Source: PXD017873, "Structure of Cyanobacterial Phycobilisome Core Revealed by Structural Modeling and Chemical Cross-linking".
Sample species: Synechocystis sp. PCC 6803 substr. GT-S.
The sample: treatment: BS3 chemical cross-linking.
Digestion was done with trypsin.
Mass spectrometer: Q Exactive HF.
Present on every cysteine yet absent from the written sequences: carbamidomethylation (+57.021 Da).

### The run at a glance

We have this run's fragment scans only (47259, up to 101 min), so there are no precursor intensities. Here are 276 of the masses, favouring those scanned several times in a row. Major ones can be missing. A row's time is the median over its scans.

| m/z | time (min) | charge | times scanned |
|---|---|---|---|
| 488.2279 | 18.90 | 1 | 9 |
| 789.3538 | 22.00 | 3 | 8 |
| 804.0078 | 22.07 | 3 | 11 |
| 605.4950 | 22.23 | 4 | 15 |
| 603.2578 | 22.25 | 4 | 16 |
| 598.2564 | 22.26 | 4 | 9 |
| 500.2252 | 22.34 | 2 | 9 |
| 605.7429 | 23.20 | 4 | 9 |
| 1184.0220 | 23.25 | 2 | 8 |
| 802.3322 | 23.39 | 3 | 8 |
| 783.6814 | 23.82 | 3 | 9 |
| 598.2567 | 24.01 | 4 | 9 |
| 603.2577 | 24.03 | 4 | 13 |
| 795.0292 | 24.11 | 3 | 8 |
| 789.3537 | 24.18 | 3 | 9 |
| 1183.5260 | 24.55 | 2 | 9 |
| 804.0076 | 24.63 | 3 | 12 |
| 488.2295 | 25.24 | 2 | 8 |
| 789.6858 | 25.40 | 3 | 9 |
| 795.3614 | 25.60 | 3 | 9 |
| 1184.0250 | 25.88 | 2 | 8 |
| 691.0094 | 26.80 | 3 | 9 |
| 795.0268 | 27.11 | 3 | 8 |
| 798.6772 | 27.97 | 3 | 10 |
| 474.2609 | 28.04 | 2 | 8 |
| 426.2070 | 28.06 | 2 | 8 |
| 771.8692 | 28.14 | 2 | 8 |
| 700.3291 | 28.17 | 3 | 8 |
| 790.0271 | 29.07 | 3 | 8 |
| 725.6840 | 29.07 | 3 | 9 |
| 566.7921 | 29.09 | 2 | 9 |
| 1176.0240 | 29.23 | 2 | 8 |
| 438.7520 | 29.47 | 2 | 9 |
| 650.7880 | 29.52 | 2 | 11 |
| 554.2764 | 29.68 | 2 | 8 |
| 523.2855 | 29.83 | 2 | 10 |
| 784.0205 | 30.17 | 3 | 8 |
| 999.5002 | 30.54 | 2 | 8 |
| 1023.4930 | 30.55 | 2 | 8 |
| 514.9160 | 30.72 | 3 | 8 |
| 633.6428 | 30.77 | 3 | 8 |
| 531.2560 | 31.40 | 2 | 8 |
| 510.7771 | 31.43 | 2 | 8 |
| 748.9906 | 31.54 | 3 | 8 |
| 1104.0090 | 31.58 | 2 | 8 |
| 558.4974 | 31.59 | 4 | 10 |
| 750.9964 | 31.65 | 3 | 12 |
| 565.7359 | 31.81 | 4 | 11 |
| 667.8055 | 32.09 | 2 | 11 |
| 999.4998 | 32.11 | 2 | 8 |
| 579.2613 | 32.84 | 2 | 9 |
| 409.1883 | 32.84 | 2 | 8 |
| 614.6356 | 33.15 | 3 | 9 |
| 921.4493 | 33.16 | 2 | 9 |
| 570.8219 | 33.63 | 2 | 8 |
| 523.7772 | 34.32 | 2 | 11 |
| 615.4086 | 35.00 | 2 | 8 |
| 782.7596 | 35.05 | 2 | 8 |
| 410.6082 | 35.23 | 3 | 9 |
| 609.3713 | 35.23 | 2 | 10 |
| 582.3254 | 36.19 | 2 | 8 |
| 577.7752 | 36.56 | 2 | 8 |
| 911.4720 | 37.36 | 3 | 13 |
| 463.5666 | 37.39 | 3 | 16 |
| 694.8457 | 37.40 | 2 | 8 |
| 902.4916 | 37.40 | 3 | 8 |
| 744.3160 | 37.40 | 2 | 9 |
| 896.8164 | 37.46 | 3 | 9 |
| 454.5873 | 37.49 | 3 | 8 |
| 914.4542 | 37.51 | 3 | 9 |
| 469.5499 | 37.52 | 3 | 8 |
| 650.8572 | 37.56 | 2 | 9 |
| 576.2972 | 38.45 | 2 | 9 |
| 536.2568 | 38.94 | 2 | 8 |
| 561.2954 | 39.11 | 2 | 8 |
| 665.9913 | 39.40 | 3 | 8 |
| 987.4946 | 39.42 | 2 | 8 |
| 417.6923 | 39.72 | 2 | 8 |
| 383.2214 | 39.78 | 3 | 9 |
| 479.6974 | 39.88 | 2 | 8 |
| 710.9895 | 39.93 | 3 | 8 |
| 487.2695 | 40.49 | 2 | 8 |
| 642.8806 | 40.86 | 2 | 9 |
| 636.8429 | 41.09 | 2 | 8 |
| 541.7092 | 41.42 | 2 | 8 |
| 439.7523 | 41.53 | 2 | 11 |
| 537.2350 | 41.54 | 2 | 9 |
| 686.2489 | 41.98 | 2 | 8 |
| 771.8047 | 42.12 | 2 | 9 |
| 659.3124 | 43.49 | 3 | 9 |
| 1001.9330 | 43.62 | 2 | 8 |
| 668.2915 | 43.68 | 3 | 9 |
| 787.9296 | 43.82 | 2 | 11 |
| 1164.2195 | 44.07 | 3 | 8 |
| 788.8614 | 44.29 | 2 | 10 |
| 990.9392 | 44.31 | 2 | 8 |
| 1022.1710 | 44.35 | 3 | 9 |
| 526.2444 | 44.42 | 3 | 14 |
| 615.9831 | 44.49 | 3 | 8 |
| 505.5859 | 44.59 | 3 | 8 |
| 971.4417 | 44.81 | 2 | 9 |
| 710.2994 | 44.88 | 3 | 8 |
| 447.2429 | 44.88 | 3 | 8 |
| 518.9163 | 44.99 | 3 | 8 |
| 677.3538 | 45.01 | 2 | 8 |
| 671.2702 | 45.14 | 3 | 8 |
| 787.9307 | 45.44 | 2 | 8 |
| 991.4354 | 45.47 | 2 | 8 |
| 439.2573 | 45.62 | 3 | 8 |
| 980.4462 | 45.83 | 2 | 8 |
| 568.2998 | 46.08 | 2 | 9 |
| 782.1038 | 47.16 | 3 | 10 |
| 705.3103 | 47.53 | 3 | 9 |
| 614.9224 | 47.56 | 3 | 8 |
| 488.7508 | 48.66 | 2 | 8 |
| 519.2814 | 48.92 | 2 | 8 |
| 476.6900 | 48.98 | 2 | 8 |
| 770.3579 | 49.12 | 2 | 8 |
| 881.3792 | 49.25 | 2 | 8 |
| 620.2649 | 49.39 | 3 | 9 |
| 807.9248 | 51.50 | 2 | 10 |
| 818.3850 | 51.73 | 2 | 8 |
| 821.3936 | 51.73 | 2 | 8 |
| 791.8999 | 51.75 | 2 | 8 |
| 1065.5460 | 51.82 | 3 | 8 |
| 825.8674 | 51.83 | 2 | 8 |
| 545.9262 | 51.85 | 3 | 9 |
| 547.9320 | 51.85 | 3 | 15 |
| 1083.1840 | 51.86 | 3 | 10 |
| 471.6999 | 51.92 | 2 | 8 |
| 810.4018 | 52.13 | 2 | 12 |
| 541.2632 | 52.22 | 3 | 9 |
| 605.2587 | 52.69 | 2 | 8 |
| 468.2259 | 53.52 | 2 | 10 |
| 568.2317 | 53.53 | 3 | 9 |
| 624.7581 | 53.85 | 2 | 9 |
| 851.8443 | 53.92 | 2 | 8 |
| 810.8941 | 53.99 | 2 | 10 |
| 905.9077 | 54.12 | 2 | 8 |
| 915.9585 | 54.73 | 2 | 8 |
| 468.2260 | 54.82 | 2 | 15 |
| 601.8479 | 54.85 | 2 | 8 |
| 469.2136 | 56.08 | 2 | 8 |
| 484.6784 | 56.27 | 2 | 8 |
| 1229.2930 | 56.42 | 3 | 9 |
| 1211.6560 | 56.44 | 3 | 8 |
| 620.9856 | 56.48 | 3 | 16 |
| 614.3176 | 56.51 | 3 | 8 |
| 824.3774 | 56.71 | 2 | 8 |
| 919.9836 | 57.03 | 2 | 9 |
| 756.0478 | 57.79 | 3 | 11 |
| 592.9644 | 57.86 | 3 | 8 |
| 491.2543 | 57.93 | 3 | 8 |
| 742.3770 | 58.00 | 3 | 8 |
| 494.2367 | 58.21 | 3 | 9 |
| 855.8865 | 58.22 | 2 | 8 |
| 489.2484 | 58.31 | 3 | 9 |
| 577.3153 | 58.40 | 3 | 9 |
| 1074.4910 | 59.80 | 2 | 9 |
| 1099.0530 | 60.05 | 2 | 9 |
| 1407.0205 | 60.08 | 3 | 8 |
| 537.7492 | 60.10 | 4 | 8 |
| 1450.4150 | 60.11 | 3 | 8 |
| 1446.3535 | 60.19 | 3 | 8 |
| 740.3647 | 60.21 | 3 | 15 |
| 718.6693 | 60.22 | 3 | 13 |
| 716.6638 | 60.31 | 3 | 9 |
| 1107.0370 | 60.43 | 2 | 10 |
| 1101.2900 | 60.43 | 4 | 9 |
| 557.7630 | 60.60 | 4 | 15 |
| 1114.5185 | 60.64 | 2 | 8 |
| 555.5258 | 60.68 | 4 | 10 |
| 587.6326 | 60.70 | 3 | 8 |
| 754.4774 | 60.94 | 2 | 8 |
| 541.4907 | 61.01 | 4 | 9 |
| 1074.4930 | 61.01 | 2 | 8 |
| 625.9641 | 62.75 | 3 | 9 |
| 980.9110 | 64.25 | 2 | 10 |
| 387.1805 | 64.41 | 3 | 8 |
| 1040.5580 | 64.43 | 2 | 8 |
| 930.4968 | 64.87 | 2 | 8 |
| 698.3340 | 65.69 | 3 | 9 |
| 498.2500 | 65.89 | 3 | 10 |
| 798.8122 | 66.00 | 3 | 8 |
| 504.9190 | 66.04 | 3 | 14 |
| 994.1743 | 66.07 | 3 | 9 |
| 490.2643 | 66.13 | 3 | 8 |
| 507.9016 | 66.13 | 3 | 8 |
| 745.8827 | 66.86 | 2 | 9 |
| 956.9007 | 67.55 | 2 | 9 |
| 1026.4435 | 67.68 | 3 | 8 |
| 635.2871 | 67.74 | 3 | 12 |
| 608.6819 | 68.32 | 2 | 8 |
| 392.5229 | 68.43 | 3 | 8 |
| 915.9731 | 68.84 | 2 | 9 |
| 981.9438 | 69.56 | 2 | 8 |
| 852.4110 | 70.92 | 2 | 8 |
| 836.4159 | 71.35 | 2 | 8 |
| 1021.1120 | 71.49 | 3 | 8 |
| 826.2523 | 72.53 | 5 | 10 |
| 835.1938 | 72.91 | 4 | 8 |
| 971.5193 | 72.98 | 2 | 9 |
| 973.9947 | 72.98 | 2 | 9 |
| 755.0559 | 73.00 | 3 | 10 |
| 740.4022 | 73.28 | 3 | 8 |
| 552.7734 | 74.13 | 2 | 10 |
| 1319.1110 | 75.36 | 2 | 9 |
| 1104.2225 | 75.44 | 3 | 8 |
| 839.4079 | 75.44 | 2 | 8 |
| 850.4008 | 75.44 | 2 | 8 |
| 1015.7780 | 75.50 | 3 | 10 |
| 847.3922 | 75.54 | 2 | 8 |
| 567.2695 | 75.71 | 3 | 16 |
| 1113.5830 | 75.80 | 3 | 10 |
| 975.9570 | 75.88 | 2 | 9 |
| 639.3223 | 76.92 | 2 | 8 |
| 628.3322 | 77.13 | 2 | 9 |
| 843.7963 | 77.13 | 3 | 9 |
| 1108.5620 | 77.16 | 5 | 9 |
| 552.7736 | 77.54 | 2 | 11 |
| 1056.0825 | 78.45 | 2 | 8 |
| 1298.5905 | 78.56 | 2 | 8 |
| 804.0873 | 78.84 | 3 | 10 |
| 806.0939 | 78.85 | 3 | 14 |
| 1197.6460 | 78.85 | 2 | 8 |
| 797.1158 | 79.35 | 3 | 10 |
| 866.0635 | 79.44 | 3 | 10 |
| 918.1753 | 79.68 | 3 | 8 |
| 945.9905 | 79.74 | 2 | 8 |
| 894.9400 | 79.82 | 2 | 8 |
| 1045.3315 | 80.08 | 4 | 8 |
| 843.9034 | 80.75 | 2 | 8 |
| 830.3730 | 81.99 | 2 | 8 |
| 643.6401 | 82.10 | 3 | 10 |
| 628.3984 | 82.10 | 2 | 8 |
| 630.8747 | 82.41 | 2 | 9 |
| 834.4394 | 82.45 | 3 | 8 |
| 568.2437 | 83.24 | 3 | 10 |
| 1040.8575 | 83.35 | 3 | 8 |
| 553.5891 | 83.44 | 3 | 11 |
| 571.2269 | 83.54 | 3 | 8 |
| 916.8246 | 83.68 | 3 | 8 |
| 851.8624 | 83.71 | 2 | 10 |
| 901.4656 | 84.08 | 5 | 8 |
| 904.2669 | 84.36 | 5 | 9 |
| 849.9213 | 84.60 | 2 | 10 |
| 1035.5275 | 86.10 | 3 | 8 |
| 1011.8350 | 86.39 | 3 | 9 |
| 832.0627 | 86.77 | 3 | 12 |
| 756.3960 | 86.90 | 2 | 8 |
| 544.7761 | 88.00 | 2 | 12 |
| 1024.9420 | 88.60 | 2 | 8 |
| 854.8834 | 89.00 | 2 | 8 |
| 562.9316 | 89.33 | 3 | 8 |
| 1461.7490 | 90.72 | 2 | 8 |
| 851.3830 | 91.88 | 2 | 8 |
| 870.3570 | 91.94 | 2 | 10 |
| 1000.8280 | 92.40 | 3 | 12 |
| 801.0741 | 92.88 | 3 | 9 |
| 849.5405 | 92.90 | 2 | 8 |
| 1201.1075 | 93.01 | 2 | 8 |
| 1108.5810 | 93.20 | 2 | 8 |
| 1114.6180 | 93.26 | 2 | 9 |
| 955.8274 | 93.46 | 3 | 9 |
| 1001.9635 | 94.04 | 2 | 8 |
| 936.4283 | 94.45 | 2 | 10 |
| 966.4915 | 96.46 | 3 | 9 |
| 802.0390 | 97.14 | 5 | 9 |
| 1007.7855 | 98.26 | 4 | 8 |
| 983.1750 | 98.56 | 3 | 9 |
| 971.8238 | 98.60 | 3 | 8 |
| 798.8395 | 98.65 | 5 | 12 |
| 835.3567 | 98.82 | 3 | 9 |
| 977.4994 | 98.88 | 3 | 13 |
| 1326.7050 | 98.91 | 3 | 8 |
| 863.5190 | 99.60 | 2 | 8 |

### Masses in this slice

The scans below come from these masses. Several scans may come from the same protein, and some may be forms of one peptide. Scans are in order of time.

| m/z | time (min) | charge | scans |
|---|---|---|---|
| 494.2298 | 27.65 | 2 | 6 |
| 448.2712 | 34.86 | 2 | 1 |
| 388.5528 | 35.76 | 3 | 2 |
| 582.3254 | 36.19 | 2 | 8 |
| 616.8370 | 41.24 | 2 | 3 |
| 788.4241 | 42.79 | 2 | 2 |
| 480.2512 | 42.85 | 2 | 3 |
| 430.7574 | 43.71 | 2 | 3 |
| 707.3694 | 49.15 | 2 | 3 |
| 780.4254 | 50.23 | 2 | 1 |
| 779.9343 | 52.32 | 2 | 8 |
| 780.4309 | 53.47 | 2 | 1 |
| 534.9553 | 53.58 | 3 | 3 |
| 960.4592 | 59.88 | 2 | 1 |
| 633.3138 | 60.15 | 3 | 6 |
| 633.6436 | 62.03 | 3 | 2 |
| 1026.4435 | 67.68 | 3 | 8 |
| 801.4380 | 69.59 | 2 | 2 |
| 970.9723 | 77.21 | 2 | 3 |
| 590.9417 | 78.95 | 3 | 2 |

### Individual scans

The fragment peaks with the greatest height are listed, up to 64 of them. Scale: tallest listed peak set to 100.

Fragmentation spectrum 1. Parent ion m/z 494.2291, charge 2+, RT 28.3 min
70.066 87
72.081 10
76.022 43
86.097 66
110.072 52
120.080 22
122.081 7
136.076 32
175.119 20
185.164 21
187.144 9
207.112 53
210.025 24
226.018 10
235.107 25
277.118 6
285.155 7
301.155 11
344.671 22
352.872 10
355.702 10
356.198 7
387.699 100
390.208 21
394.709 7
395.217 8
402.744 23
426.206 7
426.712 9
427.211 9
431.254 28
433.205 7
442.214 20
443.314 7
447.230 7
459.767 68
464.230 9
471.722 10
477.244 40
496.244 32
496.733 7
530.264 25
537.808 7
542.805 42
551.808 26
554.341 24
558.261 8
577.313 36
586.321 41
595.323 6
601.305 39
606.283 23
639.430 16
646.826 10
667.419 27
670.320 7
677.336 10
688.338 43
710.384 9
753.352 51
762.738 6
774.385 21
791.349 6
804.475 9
Peaks accounted for: {"175.119": "y1 +R", "390.208": "y4 +GSA", "477.244": "y5 +S", "606.283": "y6 +E", "753.352": "y7 +F", "235.107": "b2 +AY", "207.112": "a2", "120.080": "imm. F", "136.076": "imm. Y"}
Candidate: AYFESGSAR (confidence 0.99)

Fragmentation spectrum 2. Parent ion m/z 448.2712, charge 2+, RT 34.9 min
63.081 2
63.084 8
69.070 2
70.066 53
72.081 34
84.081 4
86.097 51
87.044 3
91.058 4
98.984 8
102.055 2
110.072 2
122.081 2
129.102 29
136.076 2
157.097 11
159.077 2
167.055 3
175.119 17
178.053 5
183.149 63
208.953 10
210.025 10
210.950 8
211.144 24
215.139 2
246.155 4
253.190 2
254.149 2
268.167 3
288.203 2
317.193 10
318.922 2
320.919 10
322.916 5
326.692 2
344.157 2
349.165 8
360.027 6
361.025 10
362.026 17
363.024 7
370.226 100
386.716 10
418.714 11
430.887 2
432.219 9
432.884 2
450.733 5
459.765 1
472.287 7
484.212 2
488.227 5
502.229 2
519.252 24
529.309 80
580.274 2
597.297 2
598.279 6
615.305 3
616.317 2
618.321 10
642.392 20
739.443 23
Peaks accounted for: {"175.119": "y1 +R", "472.287": "y4 +PTV", "529.309": "y5 +G", "642.392": "y6 +I", "739.443": "y7 +P", "370.226": "y7++", "157.097": "b2 +GV", "254.149": "b3 +P", "129.102": "a2", "183.149": "PI-CO internal", "211.144": "PI internal", "268.167": "PIG internal", "70.066": "imm. P", "72.081": "imm. V", "86.097": "imm. L/I"}
Candidate: GVPIGPTVR (confidence 0.98)

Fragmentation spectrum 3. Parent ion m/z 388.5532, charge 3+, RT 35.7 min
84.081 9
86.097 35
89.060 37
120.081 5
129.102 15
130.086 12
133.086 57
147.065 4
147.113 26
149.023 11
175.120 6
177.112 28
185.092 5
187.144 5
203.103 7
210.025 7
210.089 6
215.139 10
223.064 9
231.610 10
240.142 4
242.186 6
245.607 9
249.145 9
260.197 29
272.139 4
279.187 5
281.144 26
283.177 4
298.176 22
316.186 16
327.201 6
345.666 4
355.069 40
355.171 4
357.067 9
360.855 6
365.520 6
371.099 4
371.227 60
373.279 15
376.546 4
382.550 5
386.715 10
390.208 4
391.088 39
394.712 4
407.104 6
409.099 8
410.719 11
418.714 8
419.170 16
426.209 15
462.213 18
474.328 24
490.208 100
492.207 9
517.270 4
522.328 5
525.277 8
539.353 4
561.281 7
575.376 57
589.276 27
Peaks accounted for: {"147.113": "y1 +K", "260.197": "y2 +I", "373.279": "y3 +L", "187.144": "y3++", "474.328": "y4 +T", "575.376": "y5 +T", "419.170": "b3 +M(ox)RD", "210.089": "b3++", "490.208": "b4 +A", "245.607": "b4++", "589.276": "b5 +V", "345.666": "b6++ +T", "129.102": "y1-H2O", "130.086": "y1-NH3", "242.186": "y2-H2O", "279.187": "y5-H2O++", "355.171": "b3-CH4SO", "426.209": "b4-CH4SO", "525.277": "b5-CH4SO", "462.213": "a4", "561.281": "a5", "382.550": "precursor-H2O+++", "298.176": "TTL-H2O internal", "316.186": "TTL internal", "84.081": "imm. K-NH3", "86.097": "imm. L/I"}
Candidate: M(ox)RDAVTTLIK (confidence 0.99)

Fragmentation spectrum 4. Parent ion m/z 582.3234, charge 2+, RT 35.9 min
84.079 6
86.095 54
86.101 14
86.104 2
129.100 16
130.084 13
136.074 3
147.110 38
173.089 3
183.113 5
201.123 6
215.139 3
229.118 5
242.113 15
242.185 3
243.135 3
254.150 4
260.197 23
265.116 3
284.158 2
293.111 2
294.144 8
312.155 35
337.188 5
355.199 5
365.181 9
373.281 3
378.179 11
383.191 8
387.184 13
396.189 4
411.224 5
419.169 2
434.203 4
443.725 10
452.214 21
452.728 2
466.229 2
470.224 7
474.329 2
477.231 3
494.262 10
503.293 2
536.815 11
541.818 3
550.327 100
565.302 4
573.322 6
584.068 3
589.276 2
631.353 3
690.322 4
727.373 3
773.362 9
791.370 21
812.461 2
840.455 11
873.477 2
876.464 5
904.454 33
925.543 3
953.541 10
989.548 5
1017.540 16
The same neutral mass as scan 3, in a different charge state and at about the same time. Shared peaks include scan 3's b3, b5, y1, y2, y3 and y4.
Peaks accounted for: {"147.110": "y1 +K", "260.197": "y2 +I", "373.281": "y3 +L", "474.329": "y4 +T", "419.169": "b3 +M(ox)RD", "589.276": "b5 +AV", "690.322": "b6 +T", "791.370": "b7 +T", "396.189": "b7++", "904.454": "b8 +L", "452.728": "b8++", "1017.540": "b9 +I", "130.084": "y1-NH3", "242.185": "y2-H2O", "727.373": "b7-CH4SO", "773.362": "b7-H2O", "387.184": "b7-H2O++", "840.455": "b8-CH4SO", "443.725": "b8-H2O++", "953.541": "b9-CH4SO", "876.464": "a8", "989.548": "a9", "550.327": "precursor-CH4SO++", "573.322": "precursor-H2O++", "84.079": "imm. K-NH3", "86.095": "imm. L/I"}
Candidate: M(ox)RDAVTTLIK (confidence 0.99)

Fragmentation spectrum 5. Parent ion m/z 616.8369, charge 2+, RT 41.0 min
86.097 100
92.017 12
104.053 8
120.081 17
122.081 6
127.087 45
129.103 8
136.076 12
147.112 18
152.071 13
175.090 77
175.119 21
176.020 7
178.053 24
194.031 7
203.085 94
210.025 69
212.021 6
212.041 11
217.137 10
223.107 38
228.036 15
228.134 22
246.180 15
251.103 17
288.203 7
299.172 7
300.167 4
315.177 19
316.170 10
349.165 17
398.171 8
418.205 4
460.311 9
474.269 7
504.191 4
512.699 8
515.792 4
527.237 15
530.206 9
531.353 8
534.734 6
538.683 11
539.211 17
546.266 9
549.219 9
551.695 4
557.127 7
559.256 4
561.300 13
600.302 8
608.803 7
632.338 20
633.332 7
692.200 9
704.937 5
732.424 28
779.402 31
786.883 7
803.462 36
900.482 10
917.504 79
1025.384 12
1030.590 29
Peaks accounted for: {"147.112": "y1 +K", "246.180": "y2 +V", "460.311": "y4 +TI", "531.353": "y5 +A", "732.424": "y7 +NS", "803.462": "y8 +A", "917.504": "y9 +N", "1030.590": "y10 +I", "515.792": "y10++", "203.085": "b2 +AM", "316.170": "b3 +I", "129.103": "y1-H2O", "900.482": "y9-NH3", "175.090": "a2", "228.134": "IN internal", "299.172": "INA internal", "86.097": "imm. L/I", "104.053": "imm. M"}
Candidate: AMINANSATIVK (confidence 0.99)

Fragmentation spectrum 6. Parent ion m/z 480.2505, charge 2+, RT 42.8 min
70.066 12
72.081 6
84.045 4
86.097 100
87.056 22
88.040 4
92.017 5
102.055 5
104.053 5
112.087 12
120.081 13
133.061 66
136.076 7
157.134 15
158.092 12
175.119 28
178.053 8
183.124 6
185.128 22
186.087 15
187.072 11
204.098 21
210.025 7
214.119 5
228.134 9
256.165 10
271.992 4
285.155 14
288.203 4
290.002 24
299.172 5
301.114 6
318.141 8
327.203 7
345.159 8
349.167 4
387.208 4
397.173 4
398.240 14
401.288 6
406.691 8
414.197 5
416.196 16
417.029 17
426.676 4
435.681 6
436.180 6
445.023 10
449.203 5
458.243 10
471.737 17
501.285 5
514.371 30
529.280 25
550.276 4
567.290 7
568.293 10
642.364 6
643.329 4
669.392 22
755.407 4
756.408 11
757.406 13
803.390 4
Peaks accounted for: {"133.061": "y1 +N", "204.098": "y2 +A", "318.141": "y3 +N", "185.128": "b2 +IA", "256.165": "b3 +A", "327.203": "b4 +A", "398.240": "b5 +A", "529.280": "b6 +M", "642.364": "b7 +I", "756.408": "b8 +N", "186.087": "y2-H2O", "187.072": "y2-NH3", "301.114": "y3-NH3", "414.197": "y4-NH3", "157.134": "a2", "501.285": "a6", "471.737": "precursor-NH3++", "214.119": "AAA internal", "228.134": "IN internal", "285.155": "AAAA internal", "299.172": "INA internal", "345.159": "AAAM internal", "387.208": "AAMI internal", "86.097": "imm. L/I", "87.056": "imm. N", "104.053": "imm. M"}
Candidate: IAAAAMINAN (confidence 0.99)

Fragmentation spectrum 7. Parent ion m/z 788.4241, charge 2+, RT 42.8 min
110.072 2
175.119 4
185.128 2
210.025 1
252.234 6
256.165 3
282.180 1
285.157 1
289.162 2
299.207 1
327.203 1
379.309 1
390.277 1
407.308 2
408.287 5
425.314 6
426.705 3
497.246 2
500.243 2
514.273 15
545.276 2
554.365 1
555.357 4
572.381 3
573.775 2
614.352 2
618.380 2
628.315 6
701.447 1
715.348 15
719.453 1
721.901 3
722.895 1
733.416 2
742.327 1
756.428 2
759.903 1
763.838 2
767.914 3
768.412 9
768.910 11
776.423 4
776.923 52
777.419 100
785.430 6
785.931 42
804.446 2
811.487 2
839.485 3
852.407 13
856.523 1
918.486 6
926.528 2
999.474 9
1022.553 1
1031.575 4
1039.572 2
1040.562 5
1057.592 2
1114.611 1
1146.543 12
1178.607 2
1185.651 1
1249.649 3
Against scan 6, this peptide measures about 616.35 Da heavier. Shared peaks include scan 6's b2, b3 and b4.
Peaks accounted for: {"618.380": "y6", "733.416": "y7 +N(deam)", "804.446": "y8 +A", "918.486": "y9 +N", "1031.575": "y10 +I", "1178.607": "y11 +M(ox)", "1249.649": "y12 +A", "185.128": "b2 +IA", "256.165": "b3 +A", "327.203": "b4 +A", "545.276": "b6 +AM(ox)", "1114.611": "y11-CH4SO", "1185.651": "y12-CH4SO", "299.207": "a4", "756.428": "precursor-CH4SO++"}
Candidate: IAAAAM(ox)INAN(deam)SATIVK (confidence 0.85); alternatively something else (confidence 0.15)

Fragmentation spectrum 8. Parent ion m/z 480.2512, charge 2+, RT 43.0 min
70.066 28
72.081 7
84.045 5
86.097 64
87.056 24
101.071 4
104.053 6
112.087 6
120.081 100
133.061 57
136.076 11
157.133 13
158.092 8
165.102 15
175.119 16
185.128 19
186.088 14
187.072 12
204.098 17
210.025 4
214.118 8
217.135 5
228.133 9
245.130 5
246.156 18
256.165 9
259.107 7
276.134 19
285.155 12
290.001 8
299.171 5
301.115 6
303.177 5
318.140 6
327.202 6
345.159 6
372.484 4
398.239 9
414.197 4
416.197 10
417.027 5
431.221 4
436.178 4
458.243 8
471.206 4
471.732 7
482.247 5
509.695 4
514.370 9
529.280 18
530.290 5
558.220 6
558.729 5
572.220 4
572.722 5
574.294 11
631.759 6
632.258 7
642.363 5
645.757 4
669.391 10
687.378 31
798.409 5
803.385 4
The same precursor as scan 6 and at about the same time. The peaks in common include that scan's b3, b4, b5, b6, b7, y1, y2 and y3.
Peaks accounted for: {"133.061": "y1 +N", "204.098": "y2 +A", "318.140": "y3 +N", "431.221": "y4 +I", "185.128": "b2 +IA", "256.165": "b3 +A", "327.202": "b4 +A", "398.239": "b5 +A", "529.280": "b6 +M", "642.363": "b7 +I", "186.088": "y2-H2O", "187.072": "y2-NH3", "301.115": "y3-NH3", "414.197": "y4-NH3", "157.133": "a2", "214.118": "AAA internal", "285.155": "AAAA internal", "299.171": "INA internal", "345.159": "AAAM internal", "86.097": "imm. L/I", "87.056": "imm. N", "104.053": "imm. M"}
Candidate: IAAAAMINAN (confidence 0.99)

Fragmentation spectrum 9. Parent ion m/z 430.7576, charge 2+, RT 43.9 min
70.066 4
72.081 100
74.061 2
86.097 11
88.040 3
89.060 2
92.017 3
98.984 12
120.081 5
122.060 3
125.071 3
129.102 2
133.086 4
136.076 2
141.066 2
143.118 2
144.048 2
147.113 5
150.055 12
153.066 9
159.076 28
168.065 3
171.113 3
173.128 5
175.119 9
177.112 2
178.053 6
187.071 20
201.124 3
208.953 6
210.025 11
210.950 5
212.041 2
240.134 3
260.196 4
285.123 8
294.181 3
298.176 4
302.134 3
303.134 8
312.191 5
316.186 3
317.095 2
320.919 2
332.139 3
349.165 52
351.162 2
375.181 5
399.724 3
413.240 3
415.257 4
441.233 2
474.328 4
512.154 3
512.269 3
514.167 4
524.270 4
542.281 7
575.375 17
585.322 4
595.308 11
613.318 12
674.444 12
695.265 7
Against scan 4, this peptide measures about 303.13 Da lighter. Recurring here: scan 4's y1, y2 and y4.
Peaks accounted for: {"147.113": "y1 +K", "260.196": "y2 +I", "474.328": "y4 +TL", "575.375": "y5 +T", "674.444": "y6 +V", "187.071": "b2 +DA", "129.102": "y1-H2O", "88.040": "a1", "159.076": "a2", "143.118": "AV-CO internal", "171.113": "AV internal", "173.128": "VT-CO internal", "201.124": "VT internal", "298.176": "TTL-H2O internal", "316.186": "TTL internal", "415.257": "VTTL internal", "72.081": "imm. V", "74.061": "imm. T", "86.097": "imm. L/I"}
Candidate: DAVTTLIK (confidence 0.99)

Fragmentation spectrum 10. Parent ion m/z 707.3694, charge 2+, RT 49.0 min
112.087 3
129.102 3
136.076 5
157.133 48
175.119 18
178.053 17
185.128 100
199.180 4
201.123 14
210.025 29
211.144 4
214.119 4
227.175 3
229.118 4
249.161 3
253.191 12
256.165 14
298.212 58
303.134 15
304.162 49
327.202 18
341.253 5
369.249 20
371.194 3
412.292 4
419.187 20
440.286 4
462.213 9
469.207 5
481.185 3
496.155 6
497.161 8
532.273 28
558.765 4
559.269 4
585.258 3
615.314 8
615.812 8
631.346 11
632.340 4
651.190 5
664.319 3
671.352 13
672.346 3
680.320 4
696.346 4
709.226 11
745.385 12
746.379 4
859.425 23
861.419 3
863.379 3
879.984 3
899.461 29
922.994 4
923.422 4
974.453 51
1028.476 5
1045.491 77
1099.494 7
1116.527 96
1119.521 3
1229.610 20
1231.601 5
Peaks accounted for: {"175.119": "y1 +R", "304.162": "y2 +E", "419.187": "y3 +D", "532.273": "y4 +L", "631.346": "y5 +V", "745.385": "y6 +N", "859.425": "y7 +N", "974.453": "y8 +D", "1045.491": "y9 +A", "1116.527": "y10 +A", "558.765": "y10++", "1229.610": "y11 +I", "615.314": "y11++", "185.128": "b2 +AL", "298.212": "b3 +I", "369.249": "b4 +A", "440.286": "b5 +A", "1099.494": "y10-NH3", "157.133": "a2", "341.253": "a4", "412.292": "a5", "199.180": "LI-CO internal", "201.123": "LD-CO internal", "214.119": "NV internal", "227.175": "LI internal", "229.118": "LD internal", "256.165": "IAA internal", "327.202": "NVL internal", "371.194": "IAAD internal", "112.087": "imm. R-NH3", "559.269": "y10++ iso1", "615.812": "y11++ iso1"}
Candidate: ALIAADNNVLDER (confidence 0.99)

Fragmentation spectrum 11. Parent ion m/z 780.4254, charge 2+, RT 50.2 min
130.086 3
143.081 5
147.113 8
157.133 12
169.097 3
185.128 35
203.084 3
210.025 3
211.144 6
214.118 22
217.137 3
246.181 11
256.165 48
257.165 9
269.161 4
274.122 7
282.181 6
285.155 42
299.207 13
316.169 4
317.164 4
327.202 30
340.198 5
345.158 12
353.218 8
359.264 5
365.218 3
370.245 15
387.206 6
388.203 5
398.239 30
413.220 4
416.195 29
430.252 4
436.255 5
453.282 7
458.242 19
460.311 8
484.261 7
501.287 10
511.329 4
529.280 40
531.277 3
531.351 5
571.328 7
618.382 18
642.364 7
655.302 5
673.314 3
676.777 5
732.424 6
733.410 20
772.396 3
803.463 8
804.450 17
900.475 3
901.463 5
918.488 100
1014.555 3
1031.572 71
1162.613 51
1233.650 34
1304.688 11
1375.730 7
Against scan 7, this peptide measures about 16.00 Da lighter. Recurring here: that scan's b2, b3, b4, y6, y7, y8, y9 and y10. Shifted by that mass: scan 7's b6 to 529.280, y11 to 1162.613, y12 to 1233.650.
Peaks accounted for: {"147.113": "y1 +K", "246.181": "y2 +V", "359.264": "y3 +I", "460.311": "y4 +T", "531.351": "y5 +A", "618.382": "y6 +S", "733.410": "y7 +N(deam)", "804.450": "y8 +A", "918.488": "y9 +N", "1031.572": "y10 +I", "1162.613": "y11 +M", "1233.650": "y12 +A", "1304.688": "y13 +A", "1375.730": "y14 +A", "185.128": "b2 +IA", "256.165": "b3 +A", "327.202": "b4 +A", "398.239": "b5 +A", "529.280": "b6 +M", "642.364": "b7 +I", "130.086": "y1-NH3", "900.475": "y9-H2O", "901.463": "y9-NH3", "1014.555": "y10-NH3", "157.133": "a2", "299.207": "a4", "370.245": "a5", "501.287": "a6", "143.081": "AA internal", "203.084": "AM internal", "214.118": "AAA internal", "274.122": "AAM internal", "285.155": "AAAA internal", "316.169": "AMI internal", "345.158": "AAAM internal", "387.206": "AAMI internal"}
Candidate: IAAAAMINAN(deam)SATIVK (confidence 0.90); alternatively IAAAAMIN(deam)ANSATIVK (confidence 0.05)
The fragments leave the site open.

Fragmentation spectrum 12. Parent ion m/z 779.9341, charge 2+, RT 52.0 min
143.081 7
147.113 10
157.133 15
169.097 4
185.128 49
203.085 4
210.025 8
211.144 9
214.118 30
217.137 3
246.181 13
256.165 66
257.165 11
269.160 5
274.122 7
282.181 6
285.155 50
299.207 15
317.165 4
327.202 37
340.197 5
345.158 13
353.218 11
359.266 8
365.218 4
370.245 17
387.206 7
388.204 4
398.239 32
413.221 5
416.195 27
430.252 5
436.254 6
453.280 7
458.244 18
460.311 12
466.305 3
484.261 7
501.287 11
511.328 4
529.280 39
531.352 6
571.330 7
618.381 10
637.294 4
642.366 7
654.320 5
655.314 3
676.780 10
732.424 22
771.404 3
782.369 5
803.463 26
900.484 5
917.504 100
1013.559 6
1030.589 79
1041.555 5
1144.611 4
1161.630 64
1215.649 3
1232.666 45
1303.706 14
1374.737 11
Compared with scan 11, this peptide measures about 0.98 Da lighter. Shared peaks include scan 11's b6, b7, y1, y2, y3, y4, y5 and y6. Moved by the same mass: scan 11's y7 to 732.424, y8 to 803.463, y9 to 917.504, y10 to 1030.589, y11 to 1161.630.
Peaks accounted for: {"147.113": "y1 +K", "246.181": "y2 +V", "359.266": "y3 +I", "460.311": "y4 +T", "531.352": "y5 +A", "618.381": "y6 +S", "732.424": "y7 +N", "803.463": "y8 +A", "917.504": "y9 +N", "1030.589": "y10 +I", "1161.630": "y11 +M", "1232.666": "y12 +A", "1303.706": "y13 +A", "1374.737": "y14 +A", "185.128": "b2 +IA", "256.165": "b3 +A", "327.202": "b4 +A", "398.239": "b5 +A", "529.280": "b6 +M", "642.366": "b7 +I", "900.484": "y9-NH3", "1013.559": "y10-NH3", "1144.611": "y11-NH3", "1215.649": "y12-NH3", "157.133": "a2", "299.207": "a4", "370.245": "a5", "501.287": "a6", "143.081": "AA internal", "203.085": "AM internal", "214.118": "AAA internal", "274.122": "AAM internal", "285.155": "AAAA internal", "345.158": "AAAM internal", "387.206": "AAMI internal"}
Candidate: IAAAAMINANSATIVK (confidence 0.99)

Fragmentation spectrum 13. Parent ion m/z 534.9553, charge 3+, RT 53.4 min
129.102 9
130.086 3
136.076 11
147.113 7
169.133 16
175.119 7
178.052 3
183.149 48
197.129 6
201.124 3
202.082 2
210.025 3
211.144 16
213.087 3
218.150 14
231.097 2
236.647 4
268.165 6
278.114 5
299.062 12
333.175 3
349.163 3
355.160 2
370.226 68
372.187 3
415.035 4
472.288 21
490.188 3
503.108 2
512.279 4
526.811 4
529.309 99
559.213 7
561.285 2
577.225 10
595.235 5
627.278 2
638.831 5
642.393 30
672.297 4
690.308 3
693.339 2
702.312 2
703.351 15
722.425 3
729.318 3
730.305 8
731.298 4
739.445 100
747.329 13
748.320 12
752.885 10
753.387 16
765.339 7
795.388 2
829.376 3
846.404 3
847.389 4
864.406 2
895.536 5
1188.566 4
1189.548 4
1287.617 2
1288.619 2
Compared with scan 2, the neutral mass is about 707.32 Da heavier. Shared peaks include that scan's y1, y4, y5, y6, y7 and y7++. Shifted by that mass: that scan's b2 to 864.406 (b8 here).
Peaks accounted for: {"175.119": "y1 +R", "472.288": "y4 +PTV", "236.647": "y4++", "529.309": "y5 +G", "642.393": "y6 +I", "739.445": "y7 +P", "370.226": "y7++", "895.536": "y9 +GV", "231.097": "b2 +ET", "595.235": "b5 +YNS", "765.339": "b7 +LG", "864.406": "b8 +V", "512.279": "y5-NH3", "722.425": "y7-NH3", "213.087": "b2-H2O", "490.188": "b4-H2O", "577.225": "b5-H2O", "690.308": "b6-H2O", "747.329": "b7-H2O", "748.320": "b7-NH3", "846.404": "b8-H2O", "847.389": "b8-NH3", "169.133": "VP-CO internal", "183.149": "PI-CO internal", "197.129": "VP internal", "201.124": "SL internal", "202.082": "NS internal", "211.144": "PI internal", "268.165": "PIG internal", "278.114": "YN internal", "372.187": "NSLG internal", "136.076": "imm. Y"}
Candidate: ETYNSLGVPIGPTVR (confidence 0.99)

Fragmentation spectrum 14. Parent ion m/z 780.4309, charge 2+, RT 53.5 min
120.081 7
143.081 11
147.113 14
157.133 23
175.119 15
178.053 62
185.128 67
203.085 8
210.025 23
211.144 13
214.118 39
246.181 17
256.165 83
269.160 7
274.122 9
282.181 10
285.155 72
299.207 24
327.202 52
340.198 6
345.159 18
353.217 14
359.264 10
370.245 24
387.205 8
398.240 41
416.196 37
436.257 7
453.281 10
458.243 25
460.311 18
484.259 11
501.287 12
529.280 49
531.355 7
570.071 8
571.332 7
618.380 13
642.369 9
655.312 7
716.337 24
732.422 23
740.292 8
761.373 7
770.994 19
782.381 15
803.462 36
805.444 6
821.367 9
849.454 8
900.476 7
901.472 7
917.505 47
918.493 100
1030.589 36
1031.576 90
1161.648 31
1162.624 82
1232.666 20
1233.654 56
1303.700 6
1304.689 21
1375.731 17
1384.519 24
The same precursor as scan 11, but 3 min later. A modification may sit on another residue here, which would move the fragments between the two sites. The peaks in common include scan 11's y5, y6, y9, y10, y11, y12, y13 and y14.
Peaks accounted for: {"147.113": "y1 +K", "246.181": "y2 +V", "359.264": "y3 +I", "460.311": "y4 +T", "531.355": "y5 +A", "618.380": "y6 +S", "732.422": "y7 +N", "803.462": "y8 +A", "918.493": "y9 +N(deam)", "1031.576": "y10 +I", "1162.624": "y11 +M", "1233.654": "y12 +A", "1304.689": "y13 +A", "1375.731": "y14 +A", "185.128": "b2 +IA", "256.165": "b3 +A", "327.202": "b4 +A", "398.240": "b5 +A", "529.280": "b6 +M", "642.369": "b7 +I", "900.476": "y9-H2O", "901.472": "y9-NH3", "157.133": "a2", "299.207": "a4", "370.245": "a5", "501.287": "a6", "143.081": "AA internal", "203.085": "AM internal", "214.118": "AAA internal", "274.122": "AAM internal", "285.155": "AAAA internal", "345.159": "AAAM internal", "387.205": "AAMI internal"}
Candidate: IAAAAMIN(deam)ANSATIVK (confidence 0.80); alternatively IAAAAMINANSATIVK with an M+1 precursor (confidence 0.05); alternatively something else (confidence 0.15)
Either deamidation, or the instrument picked a heavier isotope.

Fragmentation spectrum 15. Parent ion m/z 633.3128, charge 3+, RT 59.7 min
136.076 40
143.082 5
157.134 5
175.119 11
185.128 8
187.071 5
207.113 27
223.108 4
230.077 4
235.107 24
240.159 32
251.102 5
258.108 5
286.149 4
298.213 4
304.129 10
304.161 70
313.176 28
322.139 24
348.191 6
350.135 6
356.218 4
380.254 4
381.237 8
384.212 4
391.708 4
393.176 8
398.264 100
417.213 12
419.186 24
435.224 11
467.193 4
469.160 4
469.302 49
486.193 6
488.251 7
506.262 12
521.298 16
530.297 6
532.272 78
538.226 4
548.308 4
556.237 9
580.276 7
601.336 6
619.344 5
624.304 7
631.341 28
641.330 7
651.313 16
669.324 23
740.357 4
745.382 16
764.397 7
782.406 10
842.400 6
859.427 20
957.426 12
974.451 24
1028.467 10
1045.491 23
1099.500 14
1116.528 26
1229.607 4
Relative to scan 10, the neutral mass is about 484.19 Da heavier. Shared peaks include that scan's y4, y5, y6, y7, y8, y9, y10 and y11. Shifted by that mass: that scan's b2 to 669.324 (b6 here), b3 to 782.406 (b7 here).
Peaks accounted for: {"175.119": "y1 +R", "304.161": "y2 +E", "419.186": "y3 +D", "532.272": "y4 +L", "631.341": "y5 +V", "745.382": "y6 +N", "859.427": "y7 +N", "974.451": "y8 +D", "1045.491": "y9 +A", "1116.528": "y10 +A", "1229.607": "y11 +I", "235.107": "b2 +YA", "322.139": "b3 +S", "556.237": "b5 +YA", "669.324": "b6 +L", "782.406": "b7 +I", "286.149": "y2-H2O", "842.400": "y7-NH3", "957.426": "y8-NH3", "1028.467": "y9-NH3", "1099.500": "y10-NH3", "304.129": "b3-H2O", "467.193": "b4-H2O", "538.226": "b5-H2O", "651.313": "b6-H2O", "764.397": "b7-H2O", "207.113": "a2", "641.330": "a6", "143.082": "AA internal", "157.134": "AL-CO internal", "185.128": "AL internal", "187.071": "AD internal", "223.108": "SY-CO internal", "230.077": "DN internal", "251.102": "SY internal", "258.108": "AAD internal", "298.213": "ALI internal", "348.191": "YAL internal", "393.176": "ASYA internal", "435.224": "SYAL internal", "136.076": "imm. Y"}
Candidate: YASYALIAADNNVLDER (confidence 0.99)

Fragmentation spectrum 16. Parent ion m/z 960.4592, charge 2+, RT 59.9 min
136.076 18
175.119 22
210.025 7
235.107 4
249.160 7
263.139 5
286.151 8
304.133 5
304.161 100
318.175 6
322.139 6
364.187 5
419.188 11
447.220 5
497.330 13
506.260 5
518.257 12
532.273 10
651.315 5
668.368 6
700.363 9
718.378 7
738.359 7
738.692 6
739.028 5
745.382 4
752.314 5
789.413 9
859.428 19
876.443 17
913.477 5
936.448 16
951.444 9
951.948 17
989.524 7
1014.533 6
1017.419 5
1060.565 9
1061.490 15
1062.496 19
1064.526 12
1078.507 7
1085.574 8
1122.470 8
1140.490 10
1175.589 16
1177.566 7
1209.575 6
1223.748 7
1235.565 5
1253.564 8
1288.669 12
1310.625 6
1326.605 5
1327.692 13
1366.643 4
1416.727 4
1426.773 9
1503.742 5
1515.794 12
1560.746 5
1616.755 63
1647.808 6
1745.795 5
Compared with scan 15, the neutral mass is about 21.99 Da heavier. Recurring here: scan 15's b2, b3, y1, y2, y3, y4, y6 and y7.
Peaks accounted for: {"175.119": "y1 +R", "304.161": "y2 +E", "419.188": "y3 +D", "532.273": "y4 +L", "745.382": "y6 +NV", "859.428": "y7 +N", "235.107": "b2 +YA", "322.139": "b3 +S", "1061.490": "b10", "1616.755": "b15", "1745.795": "b16 +E", "286.151": "y2-H2O", "304.133": "b3-H2O", "651.315": "b6-H2O", "951.444": "precursor-H2O++", "951.948": "precursor-NH3++", "136.076": "imm. Y", "1062.496": "b10 iso1"}
Candidate: YASYALIAADNNVLDER plus a sodium ion in place of a proton (+21.982 Da), site not determined (confidence 0.90)

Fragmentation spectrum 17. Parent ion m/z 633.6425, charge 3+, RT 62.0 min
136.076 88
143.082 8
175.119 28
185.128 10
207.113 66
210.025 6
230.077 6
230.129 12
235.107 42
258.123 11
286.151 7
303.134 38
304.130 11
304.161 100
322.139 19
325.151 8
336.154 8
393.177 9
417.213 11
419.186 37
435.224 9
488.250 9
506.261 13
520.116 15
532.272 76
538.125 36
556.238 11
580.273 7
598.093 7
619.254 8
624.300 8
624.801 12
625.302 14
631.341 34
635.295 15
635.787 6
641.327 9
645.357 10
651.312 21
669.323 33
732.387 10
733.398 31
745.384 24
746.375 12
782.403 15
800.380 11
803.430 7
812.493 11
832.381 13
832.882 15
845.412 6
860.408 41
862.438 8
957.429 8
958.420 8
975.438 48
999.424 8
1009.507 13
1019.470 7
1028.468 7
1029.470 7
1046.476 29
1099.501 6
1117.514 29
Relative to scan 15, this peptide measures about 0.99 Da heavier. Recurring here: that scan's b6, b7, y1, y2, y3, y4, y5 and y6. Moved by the same mass: that scan's y7 to 860.408, y8 to 975.438, y9 to 1046.476, y10 to 1117.514.
Peaks accounted for: {"175.119": "y1 +R", "304.161": "y2 +E", "419.186": "y3 +D", "532.272": "y4 +L", "631.341": "y5 +V", "745.384": "y6 +N", "860.408": "y7 +N(deam)", "975.438": "y8 +D", "1046.476": "y9 +A", "1117.514": "y10 +A", "235.107": "b2 +YA", "322.139": "b3 +S", "556.238": "b5 +YA", "669.323": "b6 +L", "782.403": "b7 +I", "286.151": "y2-H2O", "258.123": "y4-NH3++", "957.429": "y8-H2O", "958.420": "y8-NH3", "1028.468": "y9-H2O", "1099.501": "y10-H2O", "304.130": "b3-H2O", "651.312": "b6-H2O", "207.113": "a2", "641.327": "a6", "143.082": "AA internal", "185.128": "AL internal", "230.077": "N(deam)N internal", "393.177": "ASYA internal", "435.224": "SYAL internal", "136.076": "imm. Y", "1029.470": "y9-H2O iso1"}
Candidate: YASYALIAADN(deam)NVLDER (confidence 0.75); alternatively YASYALIAADNN(deam)VLDER (confidence 0.25)
The fragments leave the site open.

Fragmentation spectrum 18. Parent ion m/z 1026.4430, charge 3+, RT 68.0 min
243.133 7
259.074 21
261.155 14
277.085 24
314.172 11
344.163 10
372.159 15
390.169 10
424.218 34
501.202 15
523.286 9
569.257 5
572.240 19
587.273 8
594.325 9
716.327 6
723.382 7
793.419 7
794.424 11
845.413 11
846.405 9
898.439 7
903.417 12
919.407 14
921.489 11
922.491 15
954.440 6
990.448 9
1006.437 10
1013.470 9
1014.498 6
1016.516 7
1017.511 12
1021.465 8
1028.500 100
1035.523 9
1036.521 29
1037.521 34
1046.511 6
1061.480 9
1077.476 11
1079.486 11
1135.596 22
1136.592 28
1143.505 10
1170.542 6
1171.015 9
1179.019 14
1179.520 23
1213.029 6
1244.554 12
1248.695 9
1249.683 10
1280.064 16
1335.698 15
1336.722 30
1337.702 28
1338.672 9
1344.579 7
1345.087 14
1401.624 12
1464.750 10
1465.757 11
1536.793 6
Peaks accounted for: {"919.407": "y7", "1006.437": "y8 +S", "1077.476": "y9 +A", "1021.465": "y18++", "1143.505": "y20++ +ED", "1179.019": "y21++ +A", "1280.064": "y23++ +AM", "1344.579": "y24++ +E", "277.085": "b2 +EM(ox)", "390.169": "b3 +I", "587.273": "y10-NH3++", "259.074": "b2-H2O", "372.159": "b3-H2O", "501.202": "b4-H2O", "572.240": "b5-H2O", "314.172": "IEA internal", "1179.520": "y21++ iso1", "1345.087": "y24++ iso1"}
Candidate: EM(ox)IEAMAEDSSLNSTDFIASPFDHM(ox)TR (confidence 0.90)

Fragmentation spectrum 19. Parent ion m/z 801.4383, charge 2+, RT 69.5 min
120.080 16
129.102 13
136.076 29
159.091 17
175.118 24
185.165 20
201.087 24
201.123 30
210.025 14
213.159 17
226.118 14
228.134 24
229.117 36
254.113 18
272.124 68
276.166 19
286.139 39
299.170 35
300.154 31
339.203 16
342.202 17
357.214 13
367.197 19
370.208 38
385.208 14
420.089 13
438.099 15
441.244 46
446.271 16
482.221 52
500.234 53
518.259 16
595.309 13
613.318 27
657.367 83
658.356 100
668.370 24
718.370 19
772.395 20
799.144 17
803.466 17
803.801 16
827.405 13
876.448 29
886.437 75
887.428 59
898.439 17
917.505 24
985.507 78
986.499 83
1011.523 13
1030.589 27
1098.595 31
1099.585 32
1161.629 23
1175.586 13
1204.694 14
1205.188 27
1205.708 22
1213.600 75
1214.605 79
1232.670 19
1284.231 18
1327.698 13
Peaks accounted for: {"803.466": "y8", "917.505": "y9 +N", "1030.589": "y10 +I", "1161.629": "y11 +M", "1232.670": "y12 +A", "228.134": "b2 +(carb)-IA", "299.170": "b3 +A", "370.208": "b4 +A", "441.244": "b5 +A", "129.102": "a1"}
Candidate: (carb)-IAAAAMINANSATIVK (confidence 0.40); alternatively something else (confidence 0.60)

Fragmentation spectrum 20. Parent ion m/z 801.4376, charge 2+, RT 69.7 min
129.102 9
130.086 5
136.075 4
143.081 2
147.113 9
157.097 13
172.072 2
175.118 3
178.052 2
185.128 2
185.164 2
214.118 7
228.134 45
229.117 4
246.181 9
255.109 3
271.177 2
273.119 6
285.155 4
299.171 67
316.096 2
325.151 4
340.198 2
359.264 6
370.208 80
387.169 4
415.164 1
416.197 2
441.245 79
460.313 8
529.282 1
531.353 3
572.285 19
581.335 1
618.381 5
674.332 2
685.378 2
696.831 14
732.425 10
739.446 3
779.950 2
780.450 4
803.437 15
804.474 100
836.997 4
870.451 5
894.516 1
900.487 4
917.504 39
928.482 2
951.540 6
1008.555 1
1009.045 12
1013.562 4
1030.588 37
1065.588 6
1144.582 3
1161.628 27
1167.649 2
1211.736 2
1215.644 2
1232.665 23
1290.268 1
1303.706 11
Relative to scan 12, the neutral mass is about 43.01 Da heavier. The peaks in common include that scan's y5, y6, y7, y9, y10, y11, y12 and y13. Shifted by that mass: that scan's b2 to 228.134, b3 to 299.171, b4 to 370.208, b5 to 441.245, b6 to 572.285.
Peaks accounted for: {"147.113": "y1 +K", "246.181": "y2 +V", "359.264": "y3 +I", "460.313": "y4 +T", "531.353": "y5 +A", "618.381": "y6 +S", "732.425": "y7 +N", "917.504": "y9 +NA", "1030.588": "y10 +I", "1161.628": "y11 +M", "1232.665": "y12 +A", "1303.706": "y13 +A", "157.097": "b1 +(carb)-I", "228.134": "b2 +A", "299.171": "b3 +A", "370.208": "b4 +A", "441.245": "b5 +A", "572.285": "b6 +M", "870.451": "b9 +INA", "130.086": "y1-NH3", "1013.562": "y10-NH3", "1215.644": "y12-NH3", "129.102": "a1", "271.177": "a3", "143.081": "AA internal", "214.118": "AAA internal", "255.109": "ANS-H2O internal", "273.119": "ANS internal", "285.155": "AAAA internal"}
Candidate: (carb)-IAAAAMINANSATIVK (confidence 0.90)

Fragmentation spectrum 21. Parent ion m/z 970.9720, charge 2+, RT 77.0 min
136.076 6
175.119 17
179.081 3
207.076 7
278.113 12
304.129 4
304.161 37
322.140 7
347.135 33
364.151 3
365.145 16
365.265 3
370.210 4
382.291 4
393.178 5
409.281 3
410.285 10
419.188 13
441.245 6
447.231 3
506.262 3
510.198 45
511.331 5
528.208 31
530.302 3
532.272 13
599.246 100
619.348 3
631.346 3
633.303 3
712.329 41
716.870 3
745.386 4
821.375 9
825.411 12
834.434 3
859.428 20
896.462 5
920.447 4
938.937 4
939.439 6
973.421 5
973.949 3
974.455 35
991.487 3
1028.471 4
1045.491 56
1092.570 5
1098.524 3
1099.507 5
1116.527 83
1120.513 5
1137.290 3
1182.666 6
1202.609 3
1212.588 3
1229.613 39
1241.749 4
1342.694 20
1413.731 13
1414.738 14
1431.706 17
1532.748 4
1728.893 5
Relative to scan 15, the neutral mass is about 43.01 Da heavier. Shared peaks include scan 15's y4, y5, y6, y7, y8, y9, y10 and y11. Moved by the same mass: scan 15's b2 to 278.113, b3 to 365.145, b5 to 599.246, b6 to 712.329, b7 to 825.411.
Peaks accounted for: {"175.119": "y1 +R", "304.161": "y2 +E", "419.188": "y3 +D", "532.272": "y4 +L", "631.346": "y5 +V", "745.386": "y6 +N", "859.428": "y7 +N", "974.455": "y8 +D", "1045.491": "y9 +A", "1116.527": "y10 +A", "1229.613": "y11 +I", "1342.694": "y12 +L", "1413.731": "y13 +A", "207.076": "b1 +(carb)-Y", "278.113": "b2 +A", "365.145": "b3 +S", "528.208": "b4 +Y", "599.246": "b5 +A", "712.329": "b6 +L", "825.411": "b7 +I", "1028.471": "y9-NH3", "1098.524": "y10-H2O", "1099.507": "y10-NH3", "1212.588": "y11-NH3", "347.135": "b3-H2O", "510.198": "b4-H2O", "179.081": "a1", "304.129": "ASY-H2O internal", "322.140": "ASY internal", "393.178": "ASYA internal", "441.245": "NNVL internal", "136.076": "imm. Y", "1414.738": "y13 iso1"}
Candidate: (carb)-YASYALIAADNNVLDER (confidence 0.90)

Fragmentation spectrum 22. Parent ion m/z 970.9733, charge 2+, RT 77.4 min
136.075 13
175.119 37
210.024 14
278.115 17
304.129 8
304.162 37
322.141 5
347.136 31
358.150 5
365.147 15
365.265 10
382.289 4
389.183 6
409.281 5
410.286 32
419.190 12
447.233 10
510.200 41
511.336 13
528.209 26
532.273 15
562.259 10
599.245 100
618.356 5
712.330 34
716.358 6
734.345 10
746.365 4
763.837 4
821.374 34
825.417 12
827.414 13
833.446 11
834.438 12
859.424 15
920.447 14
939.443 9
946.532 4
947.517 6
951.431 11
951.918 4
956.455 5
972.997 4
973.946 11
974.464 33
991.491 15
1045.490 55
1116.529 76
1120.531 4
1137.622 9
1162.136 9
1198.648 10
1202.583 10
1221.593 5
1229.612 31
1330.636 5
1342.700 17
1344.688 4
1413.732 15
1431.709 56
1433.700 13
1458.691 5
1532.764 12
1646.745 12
Same precursor as scan 21 and at about the same time. Shared peaks include scan 21's y4, y7, y8, y9, y10, y11, y12 and y13.
Peaks accounted for: {"175.119": "y1 +R", "304.162": "y2 +E", "419.190": "y3 +D", "532.273": "y4 +L", "859.424": "y7 +NNV", "974.464": "y8 +D", "1045.490": "y9 +A", "1116.529": "y10 +A", "1229.612": "y11 +I", "1342.700": "y12 +L", "1413.732": "y13 +A", "278.115": "b2 +(carb)-YA", "365.147": "b3 +S", "528.209": "b4 +Y", "599.245": "b5 +A", "712.330": "b6 +L", "825.417": "b7 +I", "347.136": "b3-H2O", "510.200": "b4-H2O", "304.129": "ASY-H2O internal", "322.141": "ASY internal", "136.075": "imm. Y"}
Candidate: (carb)-YASYALIAADNNVLDER (confidence 0.90)

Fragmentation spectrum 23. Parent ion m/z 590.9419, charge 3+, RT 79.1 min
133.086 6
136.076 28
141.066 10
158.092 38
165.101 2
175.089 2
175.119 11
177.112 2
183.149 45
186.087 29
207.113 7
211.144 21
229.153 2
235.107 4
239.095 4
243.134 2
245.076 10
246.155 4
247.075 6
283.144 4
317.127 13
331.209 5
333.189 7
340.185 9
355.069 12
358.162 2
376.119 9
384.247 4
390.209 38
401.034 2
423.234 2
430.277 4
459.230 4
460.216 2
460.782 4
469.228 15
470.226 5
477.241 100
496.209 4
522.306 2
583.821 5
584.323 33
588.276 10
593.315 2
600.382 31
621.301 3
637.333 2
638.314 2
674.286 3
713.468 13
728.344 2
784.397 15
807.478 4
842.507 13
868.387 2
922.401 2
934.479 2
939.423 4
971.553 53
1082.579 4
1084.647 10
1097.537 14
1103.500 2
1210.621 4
Relative to scan 1, the neutral mass is about 783.36 Da heavier. The peaks in common include that scan's y1, y4 and y5.
Peaks accounted for: {"175.119": "y1 +R", "246.155": "y2 +A", "333.189": "y3 +S", "390.209": "y4 +G", "477.241": "y5 +S", "588.276": "y6 +E(-h2o)", "1097.537": "y10", "1210.621": "y11 +L", "186.087": "b2 +NA", "317.127": "b3 +M", "674.286": "b6 +DEL", "459.230": "y5-H2O", "460.216": "y5-NH3", "158.092": "a2", "207.113": "AY-CO internal", "235.107": "AY internal", "243.134": "EL internal", "245.076": "DE internal", "247.075": "MD internal", "358.162": "DEL internal", "376.119": "MDE internal", "136.076": "imm. Y"}
Candidate: NAMDELKAYFE(-h2o)SGSAR (confidence 0.85); alternatively something else (confidence 0.15)

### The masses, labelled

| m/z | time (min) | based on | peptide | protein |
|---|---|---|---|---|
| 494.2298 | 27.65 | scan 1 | AYFESGSAR | apcF |
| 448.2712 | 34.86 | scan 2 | GVPIGPTVR | apcF |
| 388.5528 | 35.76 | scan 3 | M(ox)RDAVTTLIK | apcF |
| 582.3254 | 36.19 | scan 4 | M(ox)RDAVTTLIK | apcF |
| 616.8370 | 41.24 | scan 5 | AMINANSATIVK | apcF |
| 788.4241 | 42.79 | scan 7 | IAAAAM(ox)INAN(deam)SATIVK | apcF |
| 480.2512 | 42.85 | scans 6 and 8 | IAAAAMINAN | apcF |
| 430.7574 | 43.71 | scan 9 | DAVTTLIK | apcF |
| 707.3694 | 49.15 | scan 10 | ALIAADNNVLDER | apcF |
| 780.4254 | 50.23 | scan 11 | IAAAAMINAN(deam)SATIVK (site uncertain) | apcF |
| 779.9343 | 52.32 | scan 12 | IAAAAMINANSATIVK | apcF |
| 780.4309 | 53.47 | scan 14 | IAAAAMIN(deam)ANSATIVK (uncertain) | apcF |
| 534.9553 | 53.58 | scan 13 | ETYNSLGVPIGPTVR | apcF |
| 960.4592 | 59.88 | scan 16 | YASYALIAADNNVLDER with a sodium ion in place of a proton (+21.982 Da); the site is not settled | apcF |
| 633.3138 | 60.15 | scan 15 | YASYALIAADNNVLDER | apcF |
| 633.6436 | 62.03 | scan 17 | YASYALIAADN(deam)NVLDER (site uncertain) | apcF |
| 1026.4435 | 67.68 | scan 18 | EM(ox)IEAMAEDSSLNSTDFIASPFDHM(ox)TR | apcF |
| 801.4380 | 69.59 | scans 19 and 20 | (carb)-IAAAAMINANSATIVK | apcF |
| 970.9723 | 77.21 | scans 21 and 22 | (carb)-YASYALIAADNNVLDER | apcF |
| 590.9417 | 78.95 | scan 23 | NAMDELKAYFE(-h2o)SGSAR | apcF |

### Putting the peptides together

- Scans 1, 2, 3, 4, 5, 6, 7, 8, 9, 10, 11, 12, 13, 14, 15, 16, 17, 18, 20, 21, 22 and 23: 12 peptides of Allophycocyanin subunit beta-18 (apcF, P74551). These scans cover residues 1-10, 22-53, 92-108, 115-129 and 136-162 of its 169 residues. Scan 19 may belong here too.